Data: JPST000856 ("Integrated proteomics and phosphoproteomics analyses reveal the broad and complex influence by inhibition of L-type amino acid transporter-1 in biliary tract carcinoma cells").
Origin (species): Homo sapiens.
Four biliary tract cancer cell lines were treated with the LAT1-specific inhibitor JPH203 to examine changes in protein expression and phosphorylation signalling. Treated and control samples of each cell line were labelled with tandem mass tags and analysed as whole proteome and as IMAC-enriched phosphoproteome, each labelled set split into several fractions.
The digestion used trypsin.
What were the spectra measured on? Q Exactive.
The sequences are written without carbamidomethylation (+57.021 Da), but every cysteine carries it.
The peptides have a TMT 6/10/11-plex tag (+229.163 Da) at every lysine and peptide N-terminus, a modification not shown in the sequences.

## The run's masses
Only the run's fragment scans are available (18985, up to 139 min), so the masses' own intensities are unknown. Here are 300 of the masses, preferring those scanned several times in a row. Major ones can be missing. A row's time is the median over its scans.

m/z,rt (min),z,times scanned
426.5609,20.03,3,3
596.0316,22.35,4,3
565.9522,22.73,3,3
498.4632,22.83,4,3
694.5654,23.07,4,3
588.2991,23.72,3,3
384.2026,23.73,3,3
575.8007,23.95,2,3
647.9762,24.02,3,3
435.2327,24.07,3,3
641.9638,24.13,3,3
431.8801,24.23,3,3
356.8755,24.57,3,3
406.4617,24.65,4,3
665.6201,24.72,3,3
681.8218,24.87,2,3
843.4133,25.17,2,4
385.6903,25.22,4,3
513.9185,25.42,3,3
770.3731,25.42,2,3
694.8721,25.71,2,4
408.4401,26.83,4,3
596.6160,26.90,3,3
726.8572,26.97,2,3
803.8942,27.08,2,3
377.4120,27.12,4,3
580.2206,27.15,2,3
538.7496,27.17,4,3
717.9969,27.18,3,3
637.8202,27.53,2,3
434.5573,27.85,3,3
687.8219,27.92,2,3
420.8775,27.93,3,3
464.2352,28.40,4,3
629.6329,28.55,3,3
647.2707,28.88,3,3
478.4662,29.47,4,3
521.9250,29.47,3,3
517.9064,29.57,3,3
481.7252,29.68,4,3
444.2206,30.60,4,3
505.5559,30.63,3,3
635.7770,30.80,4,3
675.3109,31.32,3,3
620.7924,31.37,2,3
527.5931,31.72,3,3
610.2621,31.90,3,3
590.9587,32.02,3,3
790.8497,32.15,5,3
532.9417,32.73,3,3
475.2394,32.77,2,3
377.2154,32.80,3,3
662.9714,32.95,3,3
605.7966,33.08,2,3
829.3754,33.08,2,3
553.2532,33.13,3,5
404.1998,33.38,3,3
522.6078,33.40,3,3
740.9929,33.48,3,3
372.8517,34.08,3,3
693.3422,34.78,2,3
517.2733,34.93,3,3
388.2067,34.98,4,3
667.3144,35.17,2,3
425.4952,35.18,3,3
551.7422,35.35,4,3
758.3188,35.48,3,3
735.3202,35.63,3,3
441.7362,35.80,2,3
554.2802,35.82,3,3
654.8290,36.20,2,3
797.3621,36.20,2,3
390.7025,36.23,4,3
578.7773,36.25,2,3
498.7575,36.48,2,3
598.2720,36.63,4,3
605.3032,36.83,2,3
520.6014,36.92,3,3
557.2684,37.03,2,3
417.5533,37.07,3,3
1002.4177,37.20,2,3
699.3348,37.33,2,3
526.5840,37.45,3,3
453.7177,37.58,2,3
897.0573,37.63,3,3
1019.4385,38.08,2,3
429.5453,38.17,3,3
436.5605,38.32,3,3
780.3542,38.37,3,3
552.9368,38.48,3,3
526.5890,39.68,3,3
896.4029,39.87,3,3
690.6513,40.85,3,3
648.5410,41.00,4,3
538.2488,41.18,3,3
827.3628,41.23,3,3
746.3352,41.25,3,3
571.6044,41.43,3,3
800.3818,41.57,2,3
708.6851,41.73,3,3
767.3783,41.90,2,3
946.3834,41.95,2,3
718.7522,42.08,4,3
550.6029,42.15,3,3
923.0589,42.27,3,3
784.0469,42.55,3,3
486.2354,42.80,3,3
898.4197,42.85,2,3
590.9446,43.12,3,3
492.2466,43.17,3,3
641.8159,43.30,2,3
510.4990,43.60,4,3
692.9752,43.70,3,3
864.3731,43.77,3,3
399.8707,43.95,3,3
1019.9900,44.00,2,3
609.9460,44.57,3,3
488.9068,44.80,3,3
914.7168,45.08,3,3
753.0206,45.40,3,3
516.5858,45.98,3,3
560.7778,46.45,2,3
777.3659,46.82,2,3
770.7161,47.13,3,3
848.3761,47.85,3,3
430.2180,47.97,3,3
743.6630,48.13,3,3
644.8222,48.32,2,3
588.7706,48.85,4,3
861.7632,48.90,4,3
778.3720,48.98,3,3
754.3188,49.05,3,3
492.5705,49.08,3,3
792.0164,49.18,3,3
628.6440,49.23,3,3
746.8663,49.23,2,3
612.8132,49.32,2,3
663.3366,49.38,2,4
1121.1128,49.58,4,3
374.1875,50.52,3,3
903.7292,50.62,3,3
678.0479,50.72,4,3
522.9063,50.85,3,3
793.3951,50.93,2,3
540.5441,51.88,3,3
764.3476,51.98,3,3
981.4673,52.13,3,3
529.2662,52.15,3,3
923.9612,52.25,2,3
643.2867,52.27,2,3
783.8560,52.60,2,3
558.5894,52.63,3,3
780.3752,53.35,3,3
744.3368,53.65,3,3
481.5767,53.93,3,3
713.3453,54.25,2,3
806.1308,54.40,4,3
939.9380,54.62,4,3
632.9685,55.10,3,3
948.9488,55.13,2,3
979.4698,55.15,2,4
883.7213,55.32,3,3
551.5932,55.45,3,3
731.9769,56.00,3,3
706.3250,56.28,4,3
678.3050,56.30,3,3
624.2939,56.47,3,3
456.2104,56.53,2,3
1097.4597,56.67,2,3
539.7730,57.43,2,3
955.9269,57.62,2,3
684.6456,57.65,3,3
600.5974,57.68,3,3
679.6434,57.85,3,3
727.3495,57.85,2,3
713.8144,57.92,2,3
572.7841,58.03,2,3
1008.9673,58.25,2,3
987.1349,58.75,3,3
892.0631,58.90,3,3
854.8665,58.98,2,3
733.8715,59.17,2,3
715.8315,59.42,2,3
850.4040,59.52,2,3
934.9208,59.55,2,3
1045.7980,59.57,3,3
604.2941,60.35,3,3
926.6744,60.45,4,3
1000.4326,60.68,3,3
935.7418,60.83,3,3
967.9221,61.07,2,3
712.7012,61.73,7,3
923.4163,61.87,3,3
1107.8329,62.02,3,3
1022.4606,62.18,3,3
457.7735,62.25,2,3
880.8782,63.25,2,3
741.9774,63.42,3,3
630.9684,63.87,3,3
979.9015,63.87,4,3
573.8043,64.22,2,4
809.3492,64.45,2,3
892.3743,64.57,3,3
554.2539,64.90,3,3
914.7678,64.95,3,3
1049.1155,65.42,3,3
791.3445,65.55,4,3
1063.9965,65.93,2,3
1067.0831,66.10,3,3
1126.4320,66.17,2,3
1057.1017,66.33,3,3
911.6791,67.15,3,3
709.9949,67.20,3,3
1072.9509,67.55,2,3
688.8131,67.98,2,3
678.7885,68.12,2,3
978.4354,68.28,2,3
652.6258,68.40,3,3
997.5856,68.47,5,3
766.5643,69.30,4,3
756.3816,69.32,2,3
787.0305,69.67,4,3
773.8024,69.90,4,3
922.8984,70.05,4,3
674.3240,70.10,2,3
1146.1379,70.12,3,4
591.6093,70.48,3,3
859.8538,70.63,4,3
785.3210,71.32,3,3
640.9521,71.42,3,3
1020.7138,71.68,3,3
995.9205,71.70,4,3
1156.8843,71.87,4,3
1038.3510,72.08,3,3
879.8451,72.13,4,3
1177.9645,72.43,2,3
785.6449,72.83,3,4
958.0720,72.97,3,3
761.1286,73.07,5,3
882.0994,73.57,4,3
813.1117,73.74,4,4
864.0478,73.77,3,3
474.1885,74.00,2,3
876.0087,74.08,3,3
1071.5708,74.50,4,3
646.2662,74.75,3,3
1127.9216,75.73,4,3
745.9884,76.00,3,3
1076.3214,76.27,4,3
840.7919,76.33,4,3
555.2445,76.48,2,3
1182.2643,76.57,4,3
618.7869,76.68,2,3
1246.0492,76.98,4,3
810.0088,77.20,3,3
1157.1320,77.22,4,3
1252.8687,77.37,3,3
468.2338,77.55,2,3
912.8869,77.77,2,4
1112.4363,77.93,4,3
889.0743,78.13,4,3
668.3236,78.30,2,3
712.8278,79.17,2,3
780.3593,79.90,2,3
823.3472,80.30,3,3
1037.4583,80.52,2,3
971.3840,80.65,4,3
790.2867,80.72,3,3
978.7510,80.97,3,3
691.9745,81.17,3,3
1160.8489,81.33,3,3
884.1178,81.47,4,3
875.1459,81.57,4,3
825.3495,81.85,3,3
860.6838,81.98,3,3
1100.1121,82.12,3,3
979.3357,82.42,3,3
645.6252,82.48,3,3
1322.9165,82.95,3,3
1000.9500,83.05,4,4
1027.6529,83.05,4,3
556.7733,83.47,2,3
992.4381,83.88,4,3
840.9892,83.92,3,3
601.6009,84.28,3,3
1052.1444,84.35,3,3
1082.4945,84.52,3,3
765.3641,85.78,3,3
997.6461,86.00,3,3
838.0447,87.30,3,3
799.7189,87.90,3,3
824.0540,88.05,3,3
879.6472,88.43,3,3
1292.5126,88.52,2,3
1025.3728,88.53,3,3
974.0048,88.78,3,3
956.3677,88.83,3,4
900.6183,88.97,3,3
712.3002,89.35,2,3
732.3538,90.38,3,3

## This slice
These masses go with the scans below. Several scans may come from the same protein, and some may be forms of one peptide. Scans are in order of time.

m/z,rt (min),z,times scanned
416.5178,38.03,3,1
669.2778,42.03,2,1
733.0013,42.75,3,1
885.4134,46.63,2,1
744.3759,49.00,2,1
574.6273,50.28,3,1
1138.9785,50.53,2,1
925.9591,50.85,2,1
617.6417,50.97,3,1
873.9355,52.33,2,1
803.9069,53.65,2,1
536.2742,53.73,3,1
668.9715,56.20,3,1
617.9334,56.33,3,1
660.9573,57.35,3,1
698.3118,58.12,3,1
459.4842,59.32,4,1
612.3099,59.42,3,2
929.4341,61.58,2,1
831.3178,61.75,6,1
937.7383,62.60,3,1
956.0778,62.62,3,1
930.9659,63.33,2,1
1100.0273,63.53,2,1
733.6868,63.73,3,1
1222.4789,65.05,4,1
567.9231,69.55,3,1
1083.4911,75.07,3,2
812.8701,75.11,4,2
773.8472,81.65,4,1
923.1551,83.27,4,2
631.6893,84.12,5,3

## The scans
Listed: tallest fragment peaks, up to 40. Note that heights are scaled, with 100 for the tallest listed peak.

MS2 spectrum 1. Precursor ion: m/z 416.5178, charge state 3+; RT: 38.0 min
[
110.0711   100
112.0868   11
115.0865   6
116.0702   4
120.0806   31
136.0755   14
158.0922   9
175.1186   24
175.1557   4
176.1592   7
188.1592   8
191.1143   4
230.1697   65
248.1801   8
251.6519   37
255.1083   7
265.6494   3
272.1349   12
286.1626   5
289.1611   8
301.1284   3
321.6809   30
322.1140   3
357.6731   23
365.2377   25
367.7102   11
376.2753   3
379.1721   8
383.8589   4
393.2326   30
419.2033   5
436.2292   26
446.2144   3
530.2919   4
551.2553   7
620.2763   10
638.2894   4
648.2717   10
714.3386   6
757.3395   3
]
Matched peaks:
- imm H, 110.0711
- imm R-17, 112.0868
- imm F, 120.0806
- imm Y, 136.0755
- y1-17, 158.0922
- y1, 175.1186
- intact tag, 230.1697
- b2^2, 265.6494
- y2-17, 272.1349
- y2, 289.1611
- b4-98^2, 357.6731
- a1, 365.2377
- y6-98^2, 379.1721
- parent-98^3, 383.8589
- b1, 393.2326
- y3-17, 419.2033
- y3, 436.2292
- b2, 530.2919
- y4, 551.2553
- y5-98, 620.2763
- b4-98, 714.3386
- y6-98, 757.3395
ID: YHS[Phospho]DFNR 0.99

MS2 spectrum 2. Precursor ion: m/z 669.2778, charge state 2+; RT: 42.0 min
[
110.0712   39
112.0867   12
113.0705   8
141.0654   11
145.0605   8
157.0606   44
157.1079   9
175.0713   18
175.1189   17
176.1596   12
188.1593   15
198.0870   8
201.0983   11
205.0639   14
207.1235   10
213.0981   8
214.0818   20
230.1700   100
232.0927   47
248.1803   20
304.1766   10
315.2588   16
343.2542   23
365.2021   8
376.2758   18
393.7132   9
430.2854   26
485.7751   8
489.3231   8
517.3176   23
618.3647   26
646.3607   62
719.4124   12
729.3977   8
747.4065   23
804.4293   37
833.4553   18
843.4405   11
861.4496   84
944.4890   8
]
Matched peaks:
- y2-98, 175.0713
- internal GM[Oxidation], 205.0639
- intact tag, 230.1700
- y3-98, 232.0927
- a1, 315.2588
- b1, 343.2542
- b2, 430.2854
- a3, 489.3231
- b3, 517.3176
- a4, 618.3647
- b4, 646.3607
- a5, 719.4124
- b5-18, 729.3977
- b5, 747.4065
- b6, 804.4293
- a7, 833.4553
- b7-18, 843.4405
- b7, 861.4496
- b8-64, 944.4890
ID: LSSETGGM[Oxidation]GS[Phospho]S 0.75 / LSSETGGM[Oxidation]GSS[Phospho] 0.20
Same sequence; the site is what is uncertain.

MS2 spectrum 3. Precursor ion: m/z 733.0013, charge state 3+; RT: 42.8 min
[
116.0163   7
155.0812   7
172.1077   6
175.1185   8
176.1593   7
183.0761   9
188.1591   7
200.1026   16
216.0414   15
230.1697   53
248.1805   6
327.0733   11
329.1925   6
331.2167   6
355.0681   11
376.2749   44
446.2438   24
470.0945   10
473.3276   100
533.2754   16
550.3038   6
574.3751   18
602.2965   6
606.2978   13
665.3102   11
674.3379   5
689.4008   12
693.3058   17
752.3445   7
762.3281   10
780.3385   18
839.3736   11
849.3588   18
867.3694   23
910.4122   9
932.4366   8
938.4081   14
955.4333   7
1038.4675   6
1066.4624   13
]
Matched peaks:
- internal AQ-28, 172.1077
- internal AQ, 200.1026
- imm Y(ph), 216.0414
- intact tag, 230.1697
- b1, 331.2167
- y1, 376.2749
- b2, 446.2438
- y2, 473.3276
- b3, 533.2754
- y3, 574.3751
- a4, 665.3102
- y4, 689.4008
- b4, 693.3058
- a5, 752.3445
- b5-18, 762.3281
- b5, 780.3385
- a6, 839.3736
- b6-18, 849.3588
- b6, 867.3694
- a7, 910.4122
- y5, 932.4366
- b7, 938.4081
- a8, 1038.4675
- b8, 1066.4624
ID: TDSCSSAQAQY[Phospho]DTPK 0.99

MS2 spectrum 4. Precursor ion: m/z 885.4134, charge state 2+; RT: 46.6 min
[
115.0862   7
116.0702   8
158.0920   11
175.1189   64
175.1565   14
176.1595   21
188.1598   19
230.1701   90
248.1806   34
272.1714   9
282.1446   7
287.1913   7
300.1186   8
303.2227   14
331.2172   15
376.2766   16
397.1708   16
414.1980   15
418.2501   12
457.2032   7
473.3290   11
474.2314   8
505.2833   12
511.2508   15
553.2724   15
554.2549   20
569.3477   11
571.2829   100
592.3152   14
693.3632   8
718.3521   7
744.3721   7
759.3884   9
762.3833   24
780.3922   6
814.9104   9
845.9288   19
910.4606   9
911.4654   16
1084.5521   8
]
Matched peaks:
- y1-17, 158.0920
- y1, 175.1189
- intact tag, 230.1701
- internal PPS, 282.1446
- internal PSD, 300.1186
- a1, 303.2227
- b1, 331.2172
- internal PPSD, 397.1708
- b2, 418.2501
- y4-17, 457.2032
- y4, 474.2314
- b3, 505.2833
- y5-18, 553.2724
- y5-17, 554.2549
- y5, 571.2829
- b4, 592.3152
- b5, 693.3632
- b6-98, 762.3833
- y8, 910.4606
ID: TSSSTS[Phospho]PLEPPSDR 0.98

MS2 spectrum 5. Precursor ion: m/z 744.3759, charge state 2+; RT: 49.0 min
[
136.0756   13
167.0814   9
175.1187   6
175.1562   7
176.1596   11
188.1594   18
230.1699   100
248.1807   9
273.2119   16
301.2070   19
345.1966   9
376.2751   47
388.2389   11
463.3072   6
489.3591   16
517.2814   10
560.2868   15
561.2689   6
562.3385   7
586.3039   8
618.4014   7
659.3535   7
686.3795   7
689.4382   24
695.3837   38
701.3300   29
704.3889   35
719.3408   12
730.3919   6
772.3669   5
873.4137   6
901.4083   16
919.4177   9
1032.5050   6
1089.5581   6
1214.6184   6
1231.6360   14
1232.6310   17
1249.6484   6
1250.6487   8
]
Matched peaks:
- intact tag, 230.1699
- a1, 273.2119
- b1, 301.2070
- y1, 376.2751
- b2, 388.2389
- y2, 489.3591
- b3, 517.2814
- b4-98, 586.3039
- y3, 618.4014
- y4, 689.4382
- parent-98^2, 695.3837
- b5-98, 701.3300
- b6-98, 772.3669
- b7-98, 901.4083
- y8-98, 1089.5581
ID: ASES[Phospho]DAEIK 0.99

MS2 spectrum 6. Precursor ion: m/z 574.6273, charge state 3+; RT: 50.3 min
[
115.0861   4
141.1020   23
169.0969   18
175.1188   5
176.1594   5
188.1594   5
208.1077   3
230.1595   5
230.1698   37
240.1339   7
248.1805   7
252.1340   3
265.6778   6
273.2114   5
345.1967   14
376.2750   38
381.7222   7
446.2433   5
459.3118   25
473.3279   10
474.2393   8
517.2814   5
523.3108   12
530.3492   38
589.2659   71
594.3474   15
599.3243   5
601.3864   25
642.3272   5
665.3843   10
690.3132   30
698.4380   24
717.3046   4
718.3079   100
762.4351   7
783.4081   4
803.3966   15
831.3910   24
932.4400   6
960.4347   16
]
Matched peaks:
- internal PA-28, 141.1020
- internal PA, 169.0969
- intact tag, 230.1698
- internal PAA, 240.1339
- b1, 345.1967
- y1, 376.2750
- y5^2, 381.7222
- y6^2, 446.2433
- y2-64, 459.3118
- b2, 474.2393
- y2, 523.3108
- y3-64, 530.3492
- b3, 589.2659
- y3, 594.3474
- y4-64, 601.3864
- y4, 665.3843
- a4, 690.3132
- y5-64, 698.4380
- b4, 718.3079
- y5, 762.4351
- a5, 803.3966
- b5, 831.3910
- a6, 932.4400
- b6, 960.4347
ID: DEDEIEPAAM[Oxidation]K 0.99

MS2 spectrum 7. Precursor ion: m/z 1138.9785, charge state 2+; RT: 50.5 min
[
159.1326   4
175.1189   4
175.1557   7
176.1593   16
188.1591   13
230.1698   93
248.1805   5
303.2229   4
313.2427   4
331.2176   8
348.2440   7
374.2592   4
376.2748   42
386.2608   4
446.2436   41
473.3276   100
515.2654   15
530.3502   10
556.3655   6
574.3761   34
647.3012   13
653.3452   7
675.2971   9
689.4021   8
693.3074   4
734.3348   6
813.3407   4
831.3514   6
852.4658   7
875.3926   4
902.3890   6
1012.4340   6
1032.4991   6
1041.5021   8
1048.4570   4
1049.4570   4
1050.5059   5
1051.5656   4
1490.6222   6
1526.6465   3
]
Against scan 3, the neutral mass is about 79.96 Da heavier. Recurring here: that scan's b1, b2, b4, y1, y2, y3 and y4.
Matched peaks:
- intact tag, 230.1698
- a1, 303.2229
- b1, 331.2176
- y1, 376.2748
- b2, 446.2436
- y2, 473.3276
- b3-18, 515.2654
- y3-18, 556.3655
- y3, 574.3761
- b4-18, 675.2971
- y4, 689.4021
- b4, 693.3074
- y5, 852.4658
- y7, 1051.5656
ID: TDSCS[Phospho]S[Phospho]AQAQYDTPK 0.65 / TDS[Phospho]CSS[Phospho]AQAQYDTPK 0.15 / TDS[Phospho]CS[Phospho]SAQAQYDTPK 0.10
Same sequence; the site is what is uncertain.

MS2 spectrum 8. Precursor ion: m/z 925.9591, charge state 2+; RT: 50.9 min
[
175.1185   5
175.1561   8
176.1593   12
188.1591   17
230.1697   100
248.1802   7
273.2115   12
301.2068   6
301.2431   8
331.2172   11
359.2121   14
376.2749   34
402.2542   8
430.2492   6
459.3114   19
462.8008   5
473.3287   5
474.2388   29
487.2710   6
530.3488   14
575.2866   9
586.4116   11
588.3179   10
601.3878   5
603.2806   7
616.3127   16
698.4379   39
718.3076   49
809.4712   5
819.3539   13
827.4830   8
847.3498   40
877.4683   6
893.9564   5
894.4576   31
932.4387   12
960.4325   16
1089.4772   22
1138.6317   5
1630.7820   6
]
Against scan 6, the neutral mass is about 129.04 Da heavier. Recurring here: that scan's y1. Moved by the same mass: scan 6's b1 to 474.2388 (b2 here), b2 to 603.2806 (b3 here), b3 to 718.3076 (b4 here), b4 to 847.3498 (b5 here), b5 to 960.4325 (b6 here).
Matched peaks:
- intact tag, 230.1697
- a1, 331.2172
- b1, 359.2121
- y1, 376.2749
- y2-64, 459.3114
- b2, 474.2388
- y3-64, 530.3488
- a3, 575.2866
- y4-64, 601.3878
- b3, 603.2806
- y5-64, 698.4379
- b4, 718.3076
- a5, 819.3539
- y6-64, 827.4830
- b5, 847.3498
- parent-64^2, 893.9564
- a6, 932.4387
- b6, 960.4325
- b7, 1089.4772
ID: EDEDEIEPAAM[Oxidation]K 0.99

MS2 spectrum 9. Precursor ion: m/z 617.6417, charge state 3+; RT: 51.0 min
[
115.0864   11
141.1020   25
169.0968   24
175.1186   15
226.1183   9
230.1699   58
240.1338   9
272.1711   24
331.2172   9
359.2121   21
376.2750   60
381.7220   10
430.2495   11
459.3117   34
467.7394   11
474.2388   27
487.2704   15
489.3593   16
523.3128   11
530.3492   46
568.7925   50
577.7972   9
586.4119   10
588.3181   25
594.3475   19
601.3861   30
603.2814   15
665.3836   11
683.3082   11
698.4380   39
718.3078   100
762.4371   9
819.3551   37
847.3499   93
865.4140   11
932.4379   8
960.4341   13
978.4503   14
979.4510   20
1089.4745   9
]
Same neutral mass as scan 8, at another charge and at about the same time. Shared peaks include that scan's b1, b2, b3, b4, b5, b6, b7 and y1.
Matched peaks:
- internal PA-28, 141.1020
- internal PA, 169.0968
- intact tag, 230.1699
- internal PAA, 240.1338
- a1, 331.2172
- b1, 359.2121
- y1, 376.2750
- y5^2, 381.7220
- y2-64, 459.3117
- b2, 474.2388
- y2, 523.3128
- y3-64, 530.3492
- y3, 594.3475
- y4-64, 601.3861
- b3, 603.2814
- y4, 665.3836
- y5-64, 698.4380
- b4, 718.3078
- y5, 762.4371
- a5, 819.3551
- b5, 847.3499
- a6, 932.4379
- b6, 960.4341
- b7, 1089.4745
ID: EDEDEIEPAAM[Oxidation]K 0.99

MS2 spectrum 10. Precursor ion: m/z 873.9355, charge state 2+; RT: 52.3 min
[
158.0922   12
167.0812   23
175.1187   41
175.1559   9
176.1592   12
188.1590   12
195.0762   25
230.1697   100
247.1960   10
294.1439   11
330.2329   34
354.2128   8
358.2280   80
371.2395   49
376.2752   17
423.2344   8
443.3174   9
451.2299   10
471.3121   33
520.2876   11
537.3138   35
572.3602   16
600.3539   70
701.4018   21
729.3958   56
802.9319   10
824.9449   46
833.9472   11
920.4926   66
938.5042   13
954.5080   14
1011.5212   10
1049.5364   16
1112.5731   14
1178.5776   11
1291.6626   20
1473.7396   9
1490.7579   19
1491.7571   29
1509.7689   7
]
Matched peaks:
- y1-17, 158.0922
- y1, 175.1187
- intact tag, 230.1697
- a1, 330.2329
- y3-17, 354.2128
- b1, 358.2280
- y3, 371.2395
- a2, 443.3174
- b2, 471.3121
- y5-98, 537.3138
- a3, 572.3602
- b3, 600.3539
- a4, 701.4018
- b4, 729.3958
- parent-98^2, 824.9449
- y10-98, 920.4926
- b7, 954.5080
- b8, 1011.5212
- y11-98, 1049.5364
- b9, 1112.5731
- y12-98, 1178.5776
- y13-98, 1291.6626
ID: QLEEPGAGTPS[Phospho]PVR 0.99

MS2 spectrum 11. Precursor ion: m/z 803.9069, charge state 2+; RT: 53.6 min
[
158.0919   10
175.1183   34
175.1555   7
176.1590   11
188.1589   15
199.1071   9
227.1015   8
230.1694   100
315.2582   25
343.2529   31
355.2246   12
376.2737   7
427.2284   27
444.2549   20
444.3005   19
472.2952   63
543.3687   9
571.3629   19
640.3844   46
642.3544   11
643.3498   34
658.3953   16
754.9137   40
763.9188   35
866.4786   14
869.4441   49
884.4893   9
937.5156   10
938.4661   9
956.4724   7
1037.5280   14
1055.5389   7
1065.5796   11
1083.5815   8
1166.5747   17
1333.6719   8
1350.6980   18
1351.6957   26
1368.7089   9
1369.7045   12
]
Matched peaks:
- y1-17, 158.0919
- y1, 175.1183
- internal PT, 199.1071
- internal PE, 227.1015
- intact tag, 230.1694
- a1, 315.2582
- b1, 343.2529
- y4-17, 427.2284
- y4, 444.2549
- a2, 444.3005
- b2, 472.2952
- a3, 543.3687
- b3, 571.3629
- b4-98, 640.3844
- y6, 643.3498
- parent-98^2, 754.9137
- b6-98, 866.4786
- y8, 869.4441
- b7-98, 937.5156
- y9-98, 938.4661
- y10-98, 1037.5280
- b8-98, 1065.5796
- y11-98, 1166.5747
ID: LEVS[Phospho]PEAQPTAR 0.99

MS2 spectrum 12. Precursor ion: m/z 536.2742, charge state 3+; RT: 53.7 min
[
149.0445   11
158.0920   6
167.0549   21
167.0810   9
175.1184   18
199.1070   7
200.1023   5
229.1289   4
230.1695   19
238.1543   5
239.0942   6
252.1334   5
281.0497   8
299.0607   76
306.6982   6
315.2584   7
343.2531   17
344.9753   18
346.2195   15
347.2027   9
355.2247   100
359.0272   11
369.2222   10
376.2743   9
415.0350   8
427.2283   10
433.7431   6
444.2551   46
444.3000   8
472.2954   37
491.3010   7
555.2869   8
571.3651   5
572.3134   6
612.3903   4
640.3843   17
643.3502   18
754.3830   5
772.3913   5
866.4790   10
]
The same neutral mass as scan 11, at another charge and at about the same time. Recurring here: scan 11's b1, b2, b3, y1, y4 and y6.
Matched peaks:
- y1-17, 158.0920
- y1, 175.1184
- y2-17, 229.1289
- intact tag, 230.1695
- a1, 315.2584
- b1, 343.2531
- y3, 347.2027
- y4-17, 427.2283
- y4, 444.2551
- a2, 444.3000
- b2, 472.2954
- y5-17, 555.2869
- b3, 571.3651
- y5, 572.3134
- b4-98, 640.3843
- y6, 643.3502
- y7-18, 754.3830
- y7, 772.3913
- b6-98, 866.4790
ID: LEVS[Phospho]PEAQPTAR 0.99

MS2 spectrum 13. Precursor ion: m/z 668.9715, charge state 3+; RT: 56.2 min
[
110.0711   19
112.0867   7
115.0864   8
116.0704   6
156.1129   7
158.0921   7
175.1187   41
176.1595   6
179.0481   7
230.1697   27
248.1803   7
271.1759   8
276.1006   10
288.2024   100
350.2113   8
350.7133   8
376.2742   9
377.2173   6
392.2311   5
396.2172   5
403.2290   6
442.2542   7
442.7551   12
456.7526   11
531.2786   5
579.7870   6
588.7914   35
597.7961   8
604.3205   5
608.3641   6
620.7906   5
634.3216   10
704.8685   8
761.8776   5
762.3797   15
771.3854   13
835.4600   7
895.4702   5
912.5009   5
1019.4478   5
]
Matched peaks:
- imm H, 110.0711
- imm R-17, 112.0867
- y1-17, 158.0921
- y1, 175.1187
- intact tag, 230.1697
- y2-17, 271.1759
- y2, 288.2024
- y3, 403.2290
- b4, 634.3216
ID: TSTDRHS[Phospho]LS[Phospho]LDDIR 0.50 / T[Phospho]STDRHS[Phospho]LSLDDIR 0.10 / TS[Phospho]TDRHS[Phospho]LSLDDIR 0.05 / T[Phospho]STDRHSLS[Phospho]LDDIR 0.05 / other 0.30
Same sequence; the site is what is uncertain.

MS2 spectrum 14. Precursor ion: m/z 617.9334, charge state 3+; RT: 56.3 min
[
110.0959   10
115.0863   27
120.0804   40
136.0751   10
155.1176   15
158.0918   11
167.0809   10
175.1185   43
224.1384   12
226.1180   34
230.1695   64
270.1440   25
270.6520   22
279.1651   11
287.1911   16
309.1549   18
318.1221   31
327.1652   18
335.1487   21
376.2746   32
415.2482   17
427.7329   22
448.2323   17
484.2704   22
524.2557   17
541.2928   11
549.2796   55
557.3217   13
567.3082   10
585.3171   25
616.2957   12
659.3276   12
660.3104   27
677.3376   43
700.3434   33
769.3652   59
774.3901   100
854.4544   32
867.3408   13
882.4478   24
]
Matched peaks:
- y1-17, 158.0918
- y1, 175.1185
- internal PQ, 226.1180
- intact tag, 230.1695
- b1, 287.1911
- internal PQT-18, 309.1549
- y2-17, 318.1221
- internal PQT, 327.1652
- y2, 335.1487
- b2, 415.2482
- y3, 448.2323
- b3-98, 484.2704
- y4, 549.2796
- b4-98, 585.3171
- y5-18, 659.3276
- y5-17, 660.3104
- y5, 677.3376
- b5-98, 700.3434
- y6, 774.3901
- b6-98, 867.3408
ID: GQS[Phospho]TDS[Phospho]LPQTICR 0.85 / GQST[Phospho]DS[Phospho]LPQTICR 0.15
Same sequence; the site is what is uncertain.

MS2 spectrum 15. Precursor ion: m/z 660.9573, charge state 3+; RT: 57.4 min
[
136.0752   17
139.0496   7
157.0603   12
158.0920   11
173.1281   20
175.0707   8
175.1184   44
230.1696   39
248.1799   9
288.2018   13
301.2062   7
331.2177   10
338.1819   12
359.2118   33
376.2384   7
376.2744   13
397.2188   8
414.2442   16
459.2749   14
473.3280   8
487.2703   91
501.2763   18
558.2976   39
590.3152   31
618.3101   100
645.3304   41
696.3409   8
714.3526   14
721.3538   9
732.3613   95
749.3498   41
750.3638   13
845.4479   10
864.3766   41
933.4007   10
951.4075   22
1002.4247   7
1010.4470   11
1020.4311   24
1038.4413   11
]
Matched peaks:
- internal SS-18, 157.0603
- y1-17, 158.0920
- internal SS, 175.0707
- y1, 175.1184
- intact tag, 230.1696
- y2, 288.2018
- a1, 331.2177
- b1, 359.2118
- y4-98, 414.2442
- a2, 459.2749
- b2, 487.2703
- y5-98, 501.2763
- y6-98, 558.2976
- a3, 590.3152
- b3, 618.3101
- y7-98, 645.3304
- a4, 721.3538
- y8-98, 732.3613
- b4, 749.3498
- y9-98, 845.4479
- b6-17, 933.4007
- b7-17, 1020.4311
ID: EQMMNSSISSGSGS[Phospho]LR selected as M+1 0.85 / other 0.15

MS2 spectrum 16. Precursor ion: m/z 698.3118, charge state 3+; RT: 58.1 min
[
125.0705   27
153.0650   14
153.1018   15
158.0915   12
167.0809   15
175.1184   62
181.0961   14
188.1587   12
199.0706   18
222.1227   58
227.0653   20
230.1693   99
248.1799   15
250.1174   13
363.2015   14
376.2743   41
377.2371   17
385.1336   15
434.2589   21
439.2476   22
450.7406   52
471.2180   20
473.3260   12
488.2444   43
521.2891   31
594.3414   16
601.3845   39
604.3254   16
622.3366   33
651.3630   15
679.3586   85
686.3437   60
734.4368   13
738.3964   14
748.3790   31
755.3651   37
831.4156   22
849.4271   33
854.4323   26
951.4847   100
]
Matched peaks:
- y1-17, 158.0915
- y1, 175.1184
- intact tag, 230.1693
- b1, 377.2371
- b2, 434.2589
- y4-17, 471.2180
- y4, 488.2444
- b3, 521.2891
- a4, 594.3414
- b4-18, 604.3254
- b4, 622.3366
- a5, 651.3630
- b5, 679.3586
- y6, 686.3437
- b6-18, 748.3790
- y7-98, 755.3651
- b7-98, 849.4271
- y8-98, 854.4323
- y9-98, 951.4847
ID: FGSTGST[Phospho]PPVS[Phospho]PTPSER 0.75 / FGSTGS[Phospho]TPPVS[Phospho]PTPSER 0.25
Same sequence; the site is what is uncertain.

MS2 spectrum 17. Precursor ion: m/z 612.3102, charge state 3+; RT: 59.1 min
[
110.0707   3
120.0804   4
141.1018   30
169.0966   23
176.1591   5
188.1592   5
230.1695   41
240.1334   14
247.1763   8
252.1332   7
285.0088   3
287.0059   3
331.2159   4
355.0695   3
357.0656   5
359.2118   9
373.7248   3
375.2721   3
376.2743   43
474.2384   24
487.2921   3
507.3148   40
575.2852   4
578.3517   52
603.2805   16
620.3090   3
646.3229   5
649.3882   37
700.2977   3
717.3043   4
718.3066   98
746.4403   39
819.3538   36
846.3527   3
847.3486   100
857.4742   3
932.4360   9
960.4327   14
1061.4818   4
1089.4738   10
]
Compared with scan 9, this peptide measures about 15.99 Da lighter. Shared peaks include scan 9's b1, b2, b3, b4, b5, b6, b7 and y1. Shifted by that mass, divided by the ion's charge: scan 9's y2 to 507.3148, y3 to 578.3517, y4 to 649.3882, y5 to 746.4403, y5^2 to 373.7248.
Matched peaks:
- internal PA-28, 141.1018
- internal PA, 169.0966
- intact tag, 230.1695
- internal PAA, 240.1334
- a1, 331.2159
- b1, 359.2118
- y5^2, 373.7248
- y1, 376.2743
- b2, 474.2384
- y2, 507.3148
- a3, 575.2852
- y3, 578.3517
- b3, 603.2805
- y4, 649.3882
- b4-18, 700.2977
- b4, 718.3066
- y5, 746.4403
- a5, 819.3538
- b5, 847.3486
- y6-18, 857.4742
- a6, 932.4360
- b6, 960.4327
- a7, 1061.4818
- b7, 1089.4738
ID: EDEDEIEPAAMK 0.99

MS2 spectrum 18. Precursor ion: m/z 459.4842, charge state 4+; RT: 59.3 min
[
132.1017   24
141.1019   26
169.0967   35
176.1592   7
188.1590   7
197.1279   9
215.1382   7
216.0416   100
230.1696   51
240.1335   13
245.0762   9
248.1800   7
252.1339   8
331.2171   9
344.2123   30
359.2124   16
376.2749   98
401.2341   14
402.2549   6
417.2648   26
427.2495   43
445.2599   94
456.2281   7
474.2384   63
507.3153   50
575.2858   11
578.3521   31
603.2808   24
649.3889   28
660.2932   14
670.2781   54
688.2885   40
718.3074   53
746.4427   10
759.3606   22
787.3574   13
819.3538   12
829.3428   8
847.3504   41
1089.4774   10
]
Same neutral mass as scan 17, in a different charge state and at about the same time. Recurring here: that scan's b4, b5, b7, y1, y2, y3, y4 and y5.
Matched peaks:
- internal PA-28, 141.1019
- internal PA, 169.0967
- intact tag, 230.1696
- internal PAA, 240.1335
- internal DE, 245.0762
- a1, 331.2171
- b1, 359.2124
- y1, 376.2749
- b2-18, 456.2281
- b2, 474.2384
- y2, 507.3153
- a3, 575.2858
- y3, 578.3521
- b3, 603.2808
- y4, 649.3889
- b4, 718.3074
- y5, 746.4427
- a5, 819.3538
- b5-18, 829.3428
- b5, 847.3504
- b7, 1089.4774
ID: EDEDEIEPAAMK 0.99

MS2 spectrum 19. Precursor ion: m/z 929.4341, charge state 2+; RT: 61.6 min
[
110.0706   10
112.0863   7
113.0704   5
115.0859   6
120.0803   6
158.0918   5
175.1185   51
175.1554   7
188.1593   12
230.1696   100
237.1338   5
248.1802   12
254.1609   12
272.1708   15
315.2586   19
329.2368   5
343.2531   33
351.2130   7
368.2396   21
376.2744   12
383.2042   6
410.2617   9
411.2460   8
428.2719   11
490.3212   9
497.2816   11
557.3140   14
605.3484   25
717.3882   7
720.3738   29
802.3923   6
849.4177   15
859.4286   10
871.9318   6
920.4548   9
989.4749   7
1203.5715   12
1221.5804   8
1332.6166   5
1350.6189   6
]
Matched peaks:
- imm R-17, 112.0863
- imm F, 120.0803
- y1-17, 158.0918
- y1, 175.1185
- intact tag, 230.1696
- internal PR, 254.1609
- a1, 315.2586
- b1, 343.2531
- internal EPR, 383.2042
- y3-18, 410.2617
- y3-17, 411.2460
- y3, 428.2719
- b2, 490.3212
- y4, 557.3140
- b3, 605.3484
- b4, 720.3738
- b5, 849.4177
- b6, 920.4548
- b7-98, 989.4749
- b9-98, 1203.5715
- b10-98, 1332.6166
ID: LFDDEAS[Phospho]VDEPRR 0.99

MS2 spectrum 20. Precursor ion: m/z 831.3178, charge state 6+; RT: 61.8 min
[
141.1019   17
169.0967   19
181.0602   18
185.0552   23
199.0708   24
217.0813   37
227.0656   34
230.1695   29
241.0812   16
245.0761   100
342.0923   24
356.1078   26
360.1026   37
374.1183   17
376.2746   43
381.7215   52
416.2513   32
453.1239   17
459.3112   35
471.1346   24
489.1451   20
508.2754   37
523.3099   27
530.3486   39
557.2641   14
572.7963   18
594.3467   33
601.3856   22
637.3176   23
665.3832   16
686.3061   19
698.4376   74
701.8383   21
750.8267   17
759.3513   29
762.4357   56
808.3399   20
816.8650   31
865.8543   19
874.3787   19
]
Compared with scan 9, the neutral mass is about 3131.96 Da heavier. Shared peaks include scan 9's y1, y2, y3, y4, y5 and y5^2.
Matched peaks:
- internal PA-28, 141.1019
- internal PA, 169.0967
- internal ED-28, 217.0813
- internal ED-18, 227.0656
- intact tag, 230.1695
- internal ED, 245.0761
- internal EDD-18, 342.0923
- internal DEE-18, 356.1078
- internal EDD, 360.1026
- internal DEE, 374.1183
- y1, 376.2746
- y5^2, 381.7215
- b3^2, 416.2513
- y2-64, 459.3112
- internal EEDD, 489.1451
- b5-98^2, 508.2754
- y2, 523.3099
- y3-64, 530.3486
- b5^2, 557.2641
- b6-98^2, 572.7963
- y3, 594.3467
- y4-64, 601.3856
- b7-98^2, 637.3176
- y4, 665.3832
- b7^2, 686.3061
- y5-64, 698.4376
- b8-98^2, 701.8383
- b8^2, 750.8267
- b9-98^2, 759.3513
- y5, 762.4357
- b9^2, 808.3399
- b10-98^2, 816.8650
- b10^2, 865.8543
- b11-98^2, 874.3787
ID: KEDS[Phospho]DEEEDDDS[Phospho]EEDEEDDEDEDEDEDEIEPAAM[Oxidation]K 0.90

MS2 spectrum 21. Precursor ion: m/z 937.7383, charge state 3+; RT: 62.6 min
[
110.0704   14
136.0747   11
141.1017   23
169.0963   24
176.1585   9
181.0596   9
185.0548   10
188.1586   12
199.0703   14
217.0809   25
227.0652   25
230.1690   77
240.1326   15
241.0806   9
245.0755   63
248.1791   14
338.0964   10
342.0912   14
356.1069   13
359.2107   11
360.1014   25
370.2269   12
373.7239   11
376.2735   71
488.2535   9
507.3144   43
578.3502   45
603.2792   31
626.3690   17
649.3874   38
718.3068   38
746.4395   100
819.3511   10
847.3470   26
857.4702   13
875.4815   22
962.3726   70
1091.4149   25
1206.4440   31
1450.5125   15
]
Relative to scan 17, this peptide measures about 976.28 Da heavier. Recurring here: that scan's b1, y1, y2, y3, y4, y5 and y5^2. Moved by the same mass: that scan's b2 to 1450.5125 (b10 here).
Matched peaks:
- internal PA-28, 141.1017
- internal PA, 169.0963
- internal ED-28, 217.0809
- internal ED-18, 227.0652
- intact tag, 230.1690
- internal PAA, 240.1326
- internal ED, 245.0755
- internal EDD-18, 342.0912
- b1, 359.2107
- internal EDD, 360.1014
- y5^2, 373.7239
- y1, 376.2735
- b2, 488.2535
- y2, 507.3144
- y3, 578.3502
- b3, 603.2792
- y4, 649.3874
- b4, 718.3068
- y5, 746.4395
- a5, 819.3511
- b5, 847.3470
- y6-18, 857.4702
- y6, 875.4815
- b6, 962.3726
- b7, 1091.4149
- b8, 1206.4440
- b10, 1450.5125
ID: EEDDEDEDEDEDEIEPAAMK 0.99

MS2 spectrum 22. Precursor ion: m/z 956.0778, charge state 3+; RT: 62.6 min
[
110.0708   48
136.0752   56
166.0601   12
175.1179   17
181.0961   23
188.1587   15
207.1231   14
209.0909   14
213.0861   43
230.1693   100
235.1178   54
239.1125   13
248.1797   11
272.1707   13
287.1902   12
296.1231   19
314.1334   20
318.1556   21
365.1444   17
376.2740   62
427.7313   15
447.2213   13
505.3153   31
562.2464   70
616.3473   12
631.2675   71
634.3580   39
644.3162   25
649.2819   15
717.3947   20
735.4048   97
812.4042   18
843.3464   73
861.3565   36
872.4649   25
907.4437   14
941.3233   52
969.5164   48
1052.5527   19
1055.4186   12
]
Matched peaks:
- imm H, 110.0708
- imm Y, 136.0752
- internal PH-28, 207.1231
- internal PD, 213.0861
- intact tag, 230.1693
- internal PH, 235.1178
- internal HT, 239.1125
- b1, 287.1902
- internal PDT-18, 296.1231
- internal PDT, 314.1334
- y1, 376.2740
- y5-18^2, 427.7313
- b2, 447.2213
- y2, 505.3153
- b3, 562.2464
- y3-18, 616.3473
- b4-98, 631.2675
- y3, 634.3580
- y4-18, 717.3947
- y4, 735.4048
- b6-98, 843.3464
- y5, 872.4649
- b6, 941.3233
- y6, 969.5164
- y7-98, 1052.5527
- b8-98, 1055.4186
ID: GCDS[Phospho]PDPDTSYVLT[Phospho]PHTEEK 0.80 / GCDSPDPDT[Phospho]SYVLT[Phospho]PHTEEK 0.05
Same sequence; the site is what is uncertain.

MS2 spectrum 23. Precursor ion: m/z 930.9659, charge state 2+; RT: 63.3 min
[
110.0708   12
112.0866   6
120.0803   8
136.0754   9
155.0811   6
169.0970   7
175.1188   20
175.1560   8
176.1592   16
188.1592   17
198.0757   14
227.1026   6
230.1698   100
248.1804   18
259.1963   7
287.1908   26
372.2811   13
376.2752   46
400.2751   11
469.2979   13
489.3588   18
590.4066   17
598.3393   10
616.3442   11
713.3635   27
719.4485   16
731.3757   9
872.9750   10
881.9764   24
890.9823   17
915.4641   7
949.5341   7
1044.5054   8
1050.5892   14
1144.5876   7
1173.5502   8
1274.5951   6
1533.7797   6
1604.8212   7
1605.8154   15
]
Matched peaks:
- intact tag, 230.1698
- a1, 259.1963
- b1, 287.1908
- a2, 372.2811
- y1, 376.2752
- b2, 400.2751
- b3-98, 469.2979
- y2, 489.3588
- y3, 590.4066
- b4-98, 598.3393
- b5-98, 713.3635
- y4, 719.4485
- parent-98^2, 881.9764
- b7-98, 915.4641
- y6, 949.5341
- b8-98, 1044.5054
- y7, 1050.5892
- b9-98, 1173.5502
- b10-98, 1274.5951
ID: GLS[Phospho]EDTTEETLK 0.95 / GLSEDT[Phospho]TEETLK 0.05
Same sequence; the site is what is uncertain.

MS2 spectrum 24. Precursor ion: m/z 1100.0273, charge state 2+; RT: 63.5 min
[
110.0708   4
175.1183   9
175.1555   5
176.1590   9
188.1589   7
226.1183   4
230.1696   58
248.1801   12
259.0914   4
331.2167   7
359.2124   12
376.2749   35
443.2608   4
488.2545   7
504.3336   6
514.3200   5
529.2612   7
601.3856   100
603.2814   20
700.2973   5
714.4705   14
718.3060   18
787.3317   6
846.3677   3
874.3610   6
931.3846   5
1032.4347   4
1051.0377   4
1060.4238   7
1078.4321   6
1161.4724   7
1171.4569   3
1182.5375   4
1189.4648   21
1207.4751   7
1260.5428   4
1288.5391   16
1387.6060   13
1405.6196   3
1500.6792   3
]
Matched peaks:
- internal PQ, 226.1183
- intact tag, 230.1696
- internal EE, 259.0914
- a1, 331.2167
- b1, 359.2124
- y1, 376.2749
- b2, 488.2545
- y2, 504.3336
- y3, 601.3856
- b3, 603.2814
- b4-18, 700.2973
- y4, 714.4705
- b4, 718.3060
- b5-98, 787.3317
- b6-98, 874.3610
- b7-98, 931.3846
- parent-98^2, 1051.0377
- b8-98, 1060.4238
- b9-98, 1189.4648
- b10-98, 1288.5391
- b11-98, 1387.6060
- b12-98, 1500.6792
ID: EEDDS[Phospho]SGEEVVIPQK 0.65 / EEDDSS[Phospho]GEEVVIPQK 0.35
Same sequence; the site is what is uncertain.

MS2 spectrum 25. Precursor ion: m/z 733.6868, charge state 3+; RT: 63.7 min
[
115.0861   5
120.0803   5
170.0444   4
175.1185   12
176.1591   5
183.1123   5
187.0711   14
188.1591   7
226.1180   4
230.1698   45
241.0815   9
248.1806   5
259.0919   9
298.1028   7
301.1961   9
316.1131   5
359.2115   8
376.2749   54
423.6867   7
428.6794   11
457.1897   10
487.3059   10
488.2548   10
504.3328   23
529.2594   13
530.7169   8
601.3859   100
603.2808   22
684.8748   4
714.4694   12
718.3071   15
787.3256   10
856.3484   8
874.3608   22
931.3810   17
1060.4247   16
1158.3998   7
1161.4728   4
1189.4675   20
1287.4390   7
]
Matched peaks:
- internal GE, 187.0711
- internal PQ, 226.1180
- intact tag, 230.1698
- internal EE-18, 241.0815
- internal EE, 259.0919
- internal GEE-18, 298.1028
- y3^2, 301.1961
- internal GEE, 316.1131
- b1, 359.2115
- y1, 376.2749
- y2-17, 487.3059
- b2, 488.2548
- y2, 504.3328
- y3, 601.3859
- b3, 603.2808
- y4, 714.4694
- b4, 718.3071
- b5-98, 787.3256
- b6-98, 874.3608
- b7-98, 931.3810
- b8-98, 1060.4247
- b8, 1158.3998
- b9-98, 1189.4675
- b9, 1287.4390
ID: EEDDS[Phospho]SGEEVVIPQK 0.65 / EEDDSS[Phospho]GEEVVIPQK 0.35
Same sequence; the site is what is uncertain.

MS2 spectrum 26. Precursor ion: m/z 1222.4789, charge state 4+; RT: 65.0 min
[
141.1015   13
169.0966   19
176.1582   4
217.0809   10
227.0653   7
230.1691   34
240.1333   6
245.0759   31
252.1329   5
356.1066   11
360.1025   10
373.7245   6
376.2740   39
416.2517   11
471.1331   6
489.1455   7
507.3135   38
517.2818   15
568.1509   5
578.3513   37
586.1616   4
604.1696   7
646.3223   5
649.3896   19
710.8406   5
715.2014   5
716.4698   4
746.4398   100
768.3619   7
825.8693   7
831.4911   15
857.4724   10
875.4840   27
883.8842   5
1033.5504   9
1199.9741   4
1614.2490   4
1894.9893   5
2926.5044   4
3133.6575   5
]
Relative to scan 21, the neutral mass is about 2075.69 Da heavier. Shared peaks include that scan's y1, y2, y3, y4, y5, y5^2 and y6.
Matched peaks:
- internal PA-28, 141.1015
- internal PA, 169.0966
- internal ED-28, 217.0809
- internal ED-18, 227.0653
- intact tag, 230.1691
- internal PAA, 240.1333
- internal ED, 245.0759
- internal EDD, 360.1025
- y5^2, 373.7245
- y1, 376.2740
- b3^2, 416.2517
- internal EEDD, 489.1455
- y2, 507.3135
- b5^2, 517.2818
- y3, 578.3513
- b7^2, 646.3223
- y4, 649.3896
- b8^2, 710.8406
- b2, 716.4698
- y5, 746.4398
- b9^2, 768.3619
- b10^2, 825.8693
- b3, 831.4911
- y6-18, 857.4724
- y6, 875.4840
- b5, 1033.5504
ID: KEDSDEEEDDDS[Phospho]EEDEEDDEDEDEDEDEIEPAAMK 0.90

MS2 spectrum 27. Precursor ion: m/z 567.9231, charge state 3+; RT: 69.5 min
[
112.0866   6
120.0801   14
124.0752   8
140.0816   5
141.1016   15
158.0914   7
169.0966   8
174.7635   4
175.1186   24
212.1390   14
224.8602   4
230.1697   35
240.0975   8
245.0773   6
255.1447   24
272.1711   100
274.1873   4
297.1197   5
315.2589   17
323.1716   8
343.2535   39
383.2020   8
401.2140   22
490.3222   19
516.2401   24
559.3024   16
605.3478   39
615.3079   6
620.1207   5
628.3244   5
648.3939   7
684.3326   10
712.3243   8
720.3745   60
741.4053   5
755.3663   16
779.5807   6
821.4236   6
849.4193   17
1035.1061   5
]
Against scan 19, this peptide measures about 156.11 Da lighter. Shared peaks include that scan's b1, b2, b3, b4, b5 and y1. Shifted by that mass: that scan's y3 to 272.1711 (y2 here), y4 to 401.2140 (y3 here).
Matched peaks:
- imm R-17, 112.0866
- imm F, 120.0801
- y1-17, 158.0914
- y1, 175.1186
- intact tag, 230.1697
- internal DE, 245.0773
- y2-17, 255.1447
- y2, 272.1711
- a1, 315.2589
- b1, 343.2535
- y3-18, 383.2020
- y3, 401.2140
- b2, 490.3222
- y4, 516.2401
- b3, 605.3478
- y5, 615.3079
- y6-98, 684.3326
- b4, 720.3745
- y7-98, 755.3663
- a5, 821.4236
- b5, 849.4193
ID: LFDDEAS[Phospho]VDEPR 0.99

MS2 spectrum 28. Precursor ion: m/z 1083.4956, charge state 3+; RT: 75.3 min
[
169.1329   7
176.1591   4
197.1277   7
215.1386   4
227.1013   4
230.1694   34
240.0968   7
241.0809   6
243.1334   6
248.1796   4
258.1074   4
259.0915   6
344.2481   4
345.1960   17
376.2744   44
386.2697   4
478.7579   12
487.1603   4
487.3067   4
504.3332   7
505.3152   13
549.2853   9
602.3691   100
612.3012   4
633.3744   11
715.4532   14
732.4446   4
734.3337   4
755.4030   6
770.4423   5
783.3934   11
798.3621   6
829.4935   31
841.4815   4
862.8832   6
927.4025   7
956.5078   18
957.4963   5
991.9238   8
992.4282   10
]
Matched peaks:
- internal EI-28, 215.1386
- internal PE, 227.1013
- intact tag, 230.1694
- internal EE-18, 241.0809
- internal EI, 243.1334
- internal EE, 259.0915
- y1, 376.2744
- b1, 386.2697
- b7^2, 478.7579
- y2-18, 487.3067
- y2, 505.3152
- y3, 602.3691
- y4, 715.4532
- b5, 770.4423
- b6, 841.4815
- b7, 956.5078
ID: RAQGQADES[Phospho]S[Phospho]ENEEEEIELIPEK 0.90

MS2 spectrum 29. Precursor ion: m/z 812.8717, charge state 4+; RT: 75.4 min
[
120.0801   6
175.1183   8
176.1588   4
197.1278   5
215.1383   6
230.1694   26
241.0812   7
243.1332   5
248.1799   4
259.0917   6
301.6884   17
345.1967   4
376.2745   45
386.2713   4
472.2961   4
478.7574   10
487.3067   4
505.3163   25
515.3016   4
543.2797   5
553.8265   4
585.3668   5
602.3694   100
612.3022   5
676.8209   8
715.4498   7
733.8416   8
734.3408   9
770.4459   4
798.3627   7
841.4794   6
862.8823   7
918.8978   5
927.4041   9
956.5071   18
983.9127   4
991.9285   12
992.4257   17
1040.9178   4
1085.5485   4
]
Same neutral mass as scan 28, in a different charge state and at about the same time. The peaks in common include that scan's b5, b6, b7, b7^2, y1, y2, y3 and y4.
Matched peaks:
- internal EI-28, 215.1383
- intact tag, 230.1694
- internal EE-18, 241.0812
- internal EI, 243.1332
- internal EE, 259.0917
- y3^2, 301.6884
- y1, 376.2745
- b1, 386.2713
- b7^2, 478.7574
- y2-18, 487.3067
- y2, 505.3163
- b8^2, 543.2797
- b3, 585.3668
- y3, 602.3694
- y4, 715.4498
- b5, 770.4459
- b6, 841.4794
- b7, 956.5071
- b16-98^2, 1040.9178
- b8, 1085.5485
ID: RAQGQADES[Phospho]S[Phospho]ENEEEEIELIPEK 0.99

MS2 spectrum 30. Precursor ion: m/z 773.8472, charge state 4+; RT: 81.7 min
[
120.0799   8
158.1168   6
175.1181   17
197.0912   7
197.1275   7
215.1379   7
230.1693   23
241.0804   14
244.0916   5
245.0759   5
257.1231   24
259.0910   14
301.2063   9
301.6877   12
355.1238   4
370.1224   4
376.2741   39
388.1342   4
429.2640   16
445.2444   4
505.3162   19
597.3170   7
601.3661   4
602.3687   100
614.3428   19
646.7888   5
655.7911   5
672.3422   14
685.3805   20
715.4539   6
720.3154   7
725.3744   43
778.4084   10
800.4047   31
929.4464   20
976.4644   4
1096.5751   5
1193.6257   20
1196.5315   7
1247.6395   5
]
Relative to scan 29, the neutral mass is about 156.10 Da lighter. The peaks in common include that scan's y1, y2, y3, y3^2 and y4. Shifted by that mass: scan 29's b3 to 429.2640 (b2 here), b5 to 614.3428 (b4 here), b6 to 685.3805 (b5 here), b7 to 800.4047 (b6 here), b8 to 929.4464 (b7 here).
Matched peaks:
- intact tag, 230.1693
- internal EE-18, 241.0804
- internal EN, 244.0916
- internal DE, 245.0759
- internal GQA, 257.1231
- internal EE, 259.0910
- b1, 301.2063
- y3^2, 301.6877
- internal EEE-18, 370.1224
- y1, 376.2741
- internal EEE, 388.1342
- b2, 429.2640
- y2, 505.3162
- b4-17, 597.3170
- y3, 602.3687
- b4, 614.3428
- b5, 685.3805
- y4, 715.4539
- b6, 800.4047
- b7, 929.4464
ID: AQGQADES[Phospho]S[Phospho]ENEEEEIELIPEK 0.90

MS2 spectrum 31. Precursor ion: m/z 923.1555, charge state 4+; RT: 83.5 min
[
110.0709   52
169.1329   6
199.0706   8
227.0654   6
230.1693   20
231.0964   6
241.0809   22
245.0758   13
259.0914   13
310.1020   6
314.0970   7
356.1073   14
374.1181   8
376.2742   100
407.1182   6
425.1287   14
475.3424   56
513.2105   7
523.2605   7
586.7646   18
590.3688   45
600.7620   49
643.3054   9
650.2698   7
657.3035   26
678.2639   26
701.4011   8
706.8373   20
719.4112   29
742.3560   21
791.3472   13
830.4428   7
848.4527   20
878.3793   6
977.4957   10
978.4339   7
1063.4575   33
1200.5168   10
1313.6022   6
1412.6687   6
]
Matched peaks: no ion series assigned
ID: unknown

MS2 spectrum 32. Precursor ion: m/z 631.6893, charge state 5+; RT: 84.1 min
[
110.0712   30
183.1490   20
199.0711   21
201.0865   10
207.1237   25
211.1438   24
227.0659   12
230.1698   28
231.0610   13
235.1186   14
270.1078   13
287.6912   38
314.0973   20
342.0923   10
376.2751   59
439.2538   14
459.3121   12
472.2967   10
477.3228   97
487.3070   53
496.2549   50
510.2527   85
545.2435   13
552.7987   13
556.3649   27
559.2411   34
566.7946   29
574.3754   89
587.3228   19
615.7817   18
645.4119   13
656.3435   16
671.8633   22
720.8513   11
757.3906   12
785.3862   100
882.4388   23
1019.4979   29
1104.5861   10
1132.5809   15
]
Matched peaks:
- imm H, 110.0712
- internal IP-28, 183.1490
- internal AE, 201.0865
- internal PH-28, 207.1237
- internal IP, 211.1438
- intact tag, 230.1698
- internal DD, 231.0610
- internal PH, 235.1186
- y3^2, 287.6912
- y1, 376.2751
- internal PLID, 439.2538
- y2-18, 459.3121
- b2, 472.2967
- y2, 477.3228
- b7-98^2, 510.2527
- y3-18, 556.3649
- b7^2, 559.2411
- b8-98^2, 566.7946
- y3, 574.3754
- b3, 587.3228
- b8^2, 615.7817
- y4, 645.4119
- b4-98, 656.3435
- b10-98^2, 671.8633
- b10^2, 720.8513
- b5-98, 785.3862
- b6-98, 882.4388
- b7-98, 1019.4979
- b8-98, 1132.5809
ID: IEDS[Phospho]EPHIPLIDDT[Phospho]DAEDDAPTK 0.99

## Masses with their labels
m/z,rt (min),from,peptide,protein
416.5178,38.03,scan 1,YHS[Phospho]DFNR,SAFB
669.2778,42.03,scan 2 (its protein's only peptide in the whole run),LSSETGGM[Oxidation]GS[Phospho]S (site uncertain),PCBP2 (rests on one peptide)
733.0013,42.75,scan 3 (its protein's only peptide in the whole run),TDSCSSAQAQY[Phospho]DTPK,DCBLD2 (rests on one peptide)
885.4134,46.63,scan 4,TSSSTS[Phospho]PLEPPSDR,PATJ
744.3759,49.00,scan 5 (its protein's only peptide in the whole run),ASES[Phospho]DAEIK,SPECC1 (rests on one peptide)
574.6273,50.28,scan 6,DEDEIEPAAM[Oxidation]K,NCL
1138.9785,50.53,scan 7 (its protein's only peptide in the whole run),TDSCS[Phospho]S[Phospho]AQAQYDTPK (site uncertain),DCBLD2 (rests on one peptide)
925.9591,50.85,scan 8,EDEDEIEPAAM[Oxidation]K,NCL
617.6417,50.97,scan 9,EDEDEIEPAAM[Oxidation]K,NCL
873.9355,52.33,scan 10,QLEEPGAGTPS[Phospho]PVR,NSUN5P2 (or a close relative)
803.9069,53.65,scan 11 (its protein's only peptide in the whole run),LEVS[Phospho]PEAQPTAR,RAB11FIP1 (rests on one peptide)
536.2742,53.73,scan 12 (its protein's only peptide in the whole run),LEVS[Phospho]PEAQPTAR,RAB11FIP1 (rests on one peptide)
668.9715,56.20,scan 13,TSTDRHS[Phospho]LS[Phospho]LDDIR (uncertain),"FRMD6, if the peptide is right"
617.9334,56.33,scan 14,GQS[Phospho]TDS[Phospho]LPQTICR (site uncertain),FRMD6
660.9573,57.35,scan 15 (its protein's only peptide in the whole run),EQMMNSSISSGSGS[Phospho]LR selected as M+1,DLG1 (rests on one peptide)
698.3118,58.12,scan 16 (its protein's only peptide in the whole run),FGSTGST[Phospho]PPVS[Phospho]PTPSER (site uncertain),MRTFA (rests on one peptide)
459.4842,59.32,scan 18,EDEDEIEPAAMK,NCL
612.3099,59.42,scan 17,EDEDEIEPAAMK,NCL
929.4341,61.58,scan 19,LFDDEAS[Phospho]VDEPRR,PATJ
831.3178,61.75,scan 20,KEDS[Phospho]DEEEDDDS[Phospho]EEDEEDDEDEDEDEDEIEPAAM[Oxidation]K,NCL
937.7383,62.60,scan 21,EEDDEDEDEDEDEIEPAAMK,NCL
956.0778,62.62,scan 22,GCDS[Phospho]PDPDTSYVLT[Phospho]PHTEEK (site uncertain),MEF2A
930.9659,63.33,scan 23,GLS[Phospho]EDTTEETLK (site uncertain),NCL
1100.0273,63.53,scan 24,EEDDS[Phospho]SGEEVVIPQK (site uncertain),NCL
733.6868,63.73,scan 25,EEDDS[Phospho]SGEEVVIPQK (site uncertain),NCL
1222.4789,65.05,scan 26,KEDSDEEEDDDS[Phospho]EEDEEDDEDEDEDEDEIEPAAMK,NCL
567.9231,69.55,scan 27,LFDDEAS[Phospho]VDEPR,PATJ
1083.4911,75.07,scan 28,RAQGQADES[Phospho]S[Phospho]ENEEEEIELIPEK,JRKL
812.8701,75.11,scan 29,RAQGQADES[Phospho]S[Phospho]ENEEEEIELIPEK,JRKL
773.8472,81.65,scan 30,AQGQADES[Phospho]S[Phospho]ENEEEEIELIPEK,JRKL
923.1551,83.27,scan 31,not assigned,-
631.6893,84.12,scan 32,IEDS[Phospho]EPHIPLIDDT[Phospho]DAEDDAPTK,ATP2B1

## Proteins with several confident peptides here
- Scans 4, 19 and 27: 3 peptides of InaD-like protein (PATJ, Q8NI35). These scans cover residues 454-467 and 639-651 of its 1801 residues.
- Scans 6, 8, 9, 17, 18, 20, 21, 23, 24, 25 and 26: 6 peptides of Nucleolin (NCL, P19338). These scans cover residues 37-51, 142-176 and 578-589 of its 710 residues.
- Scans 28, 29 and 30: 2 peptides of Jerky protein homolog-like (JRKL, Q9Y4A0). These scans cover residues 452-474 of its 524 residues.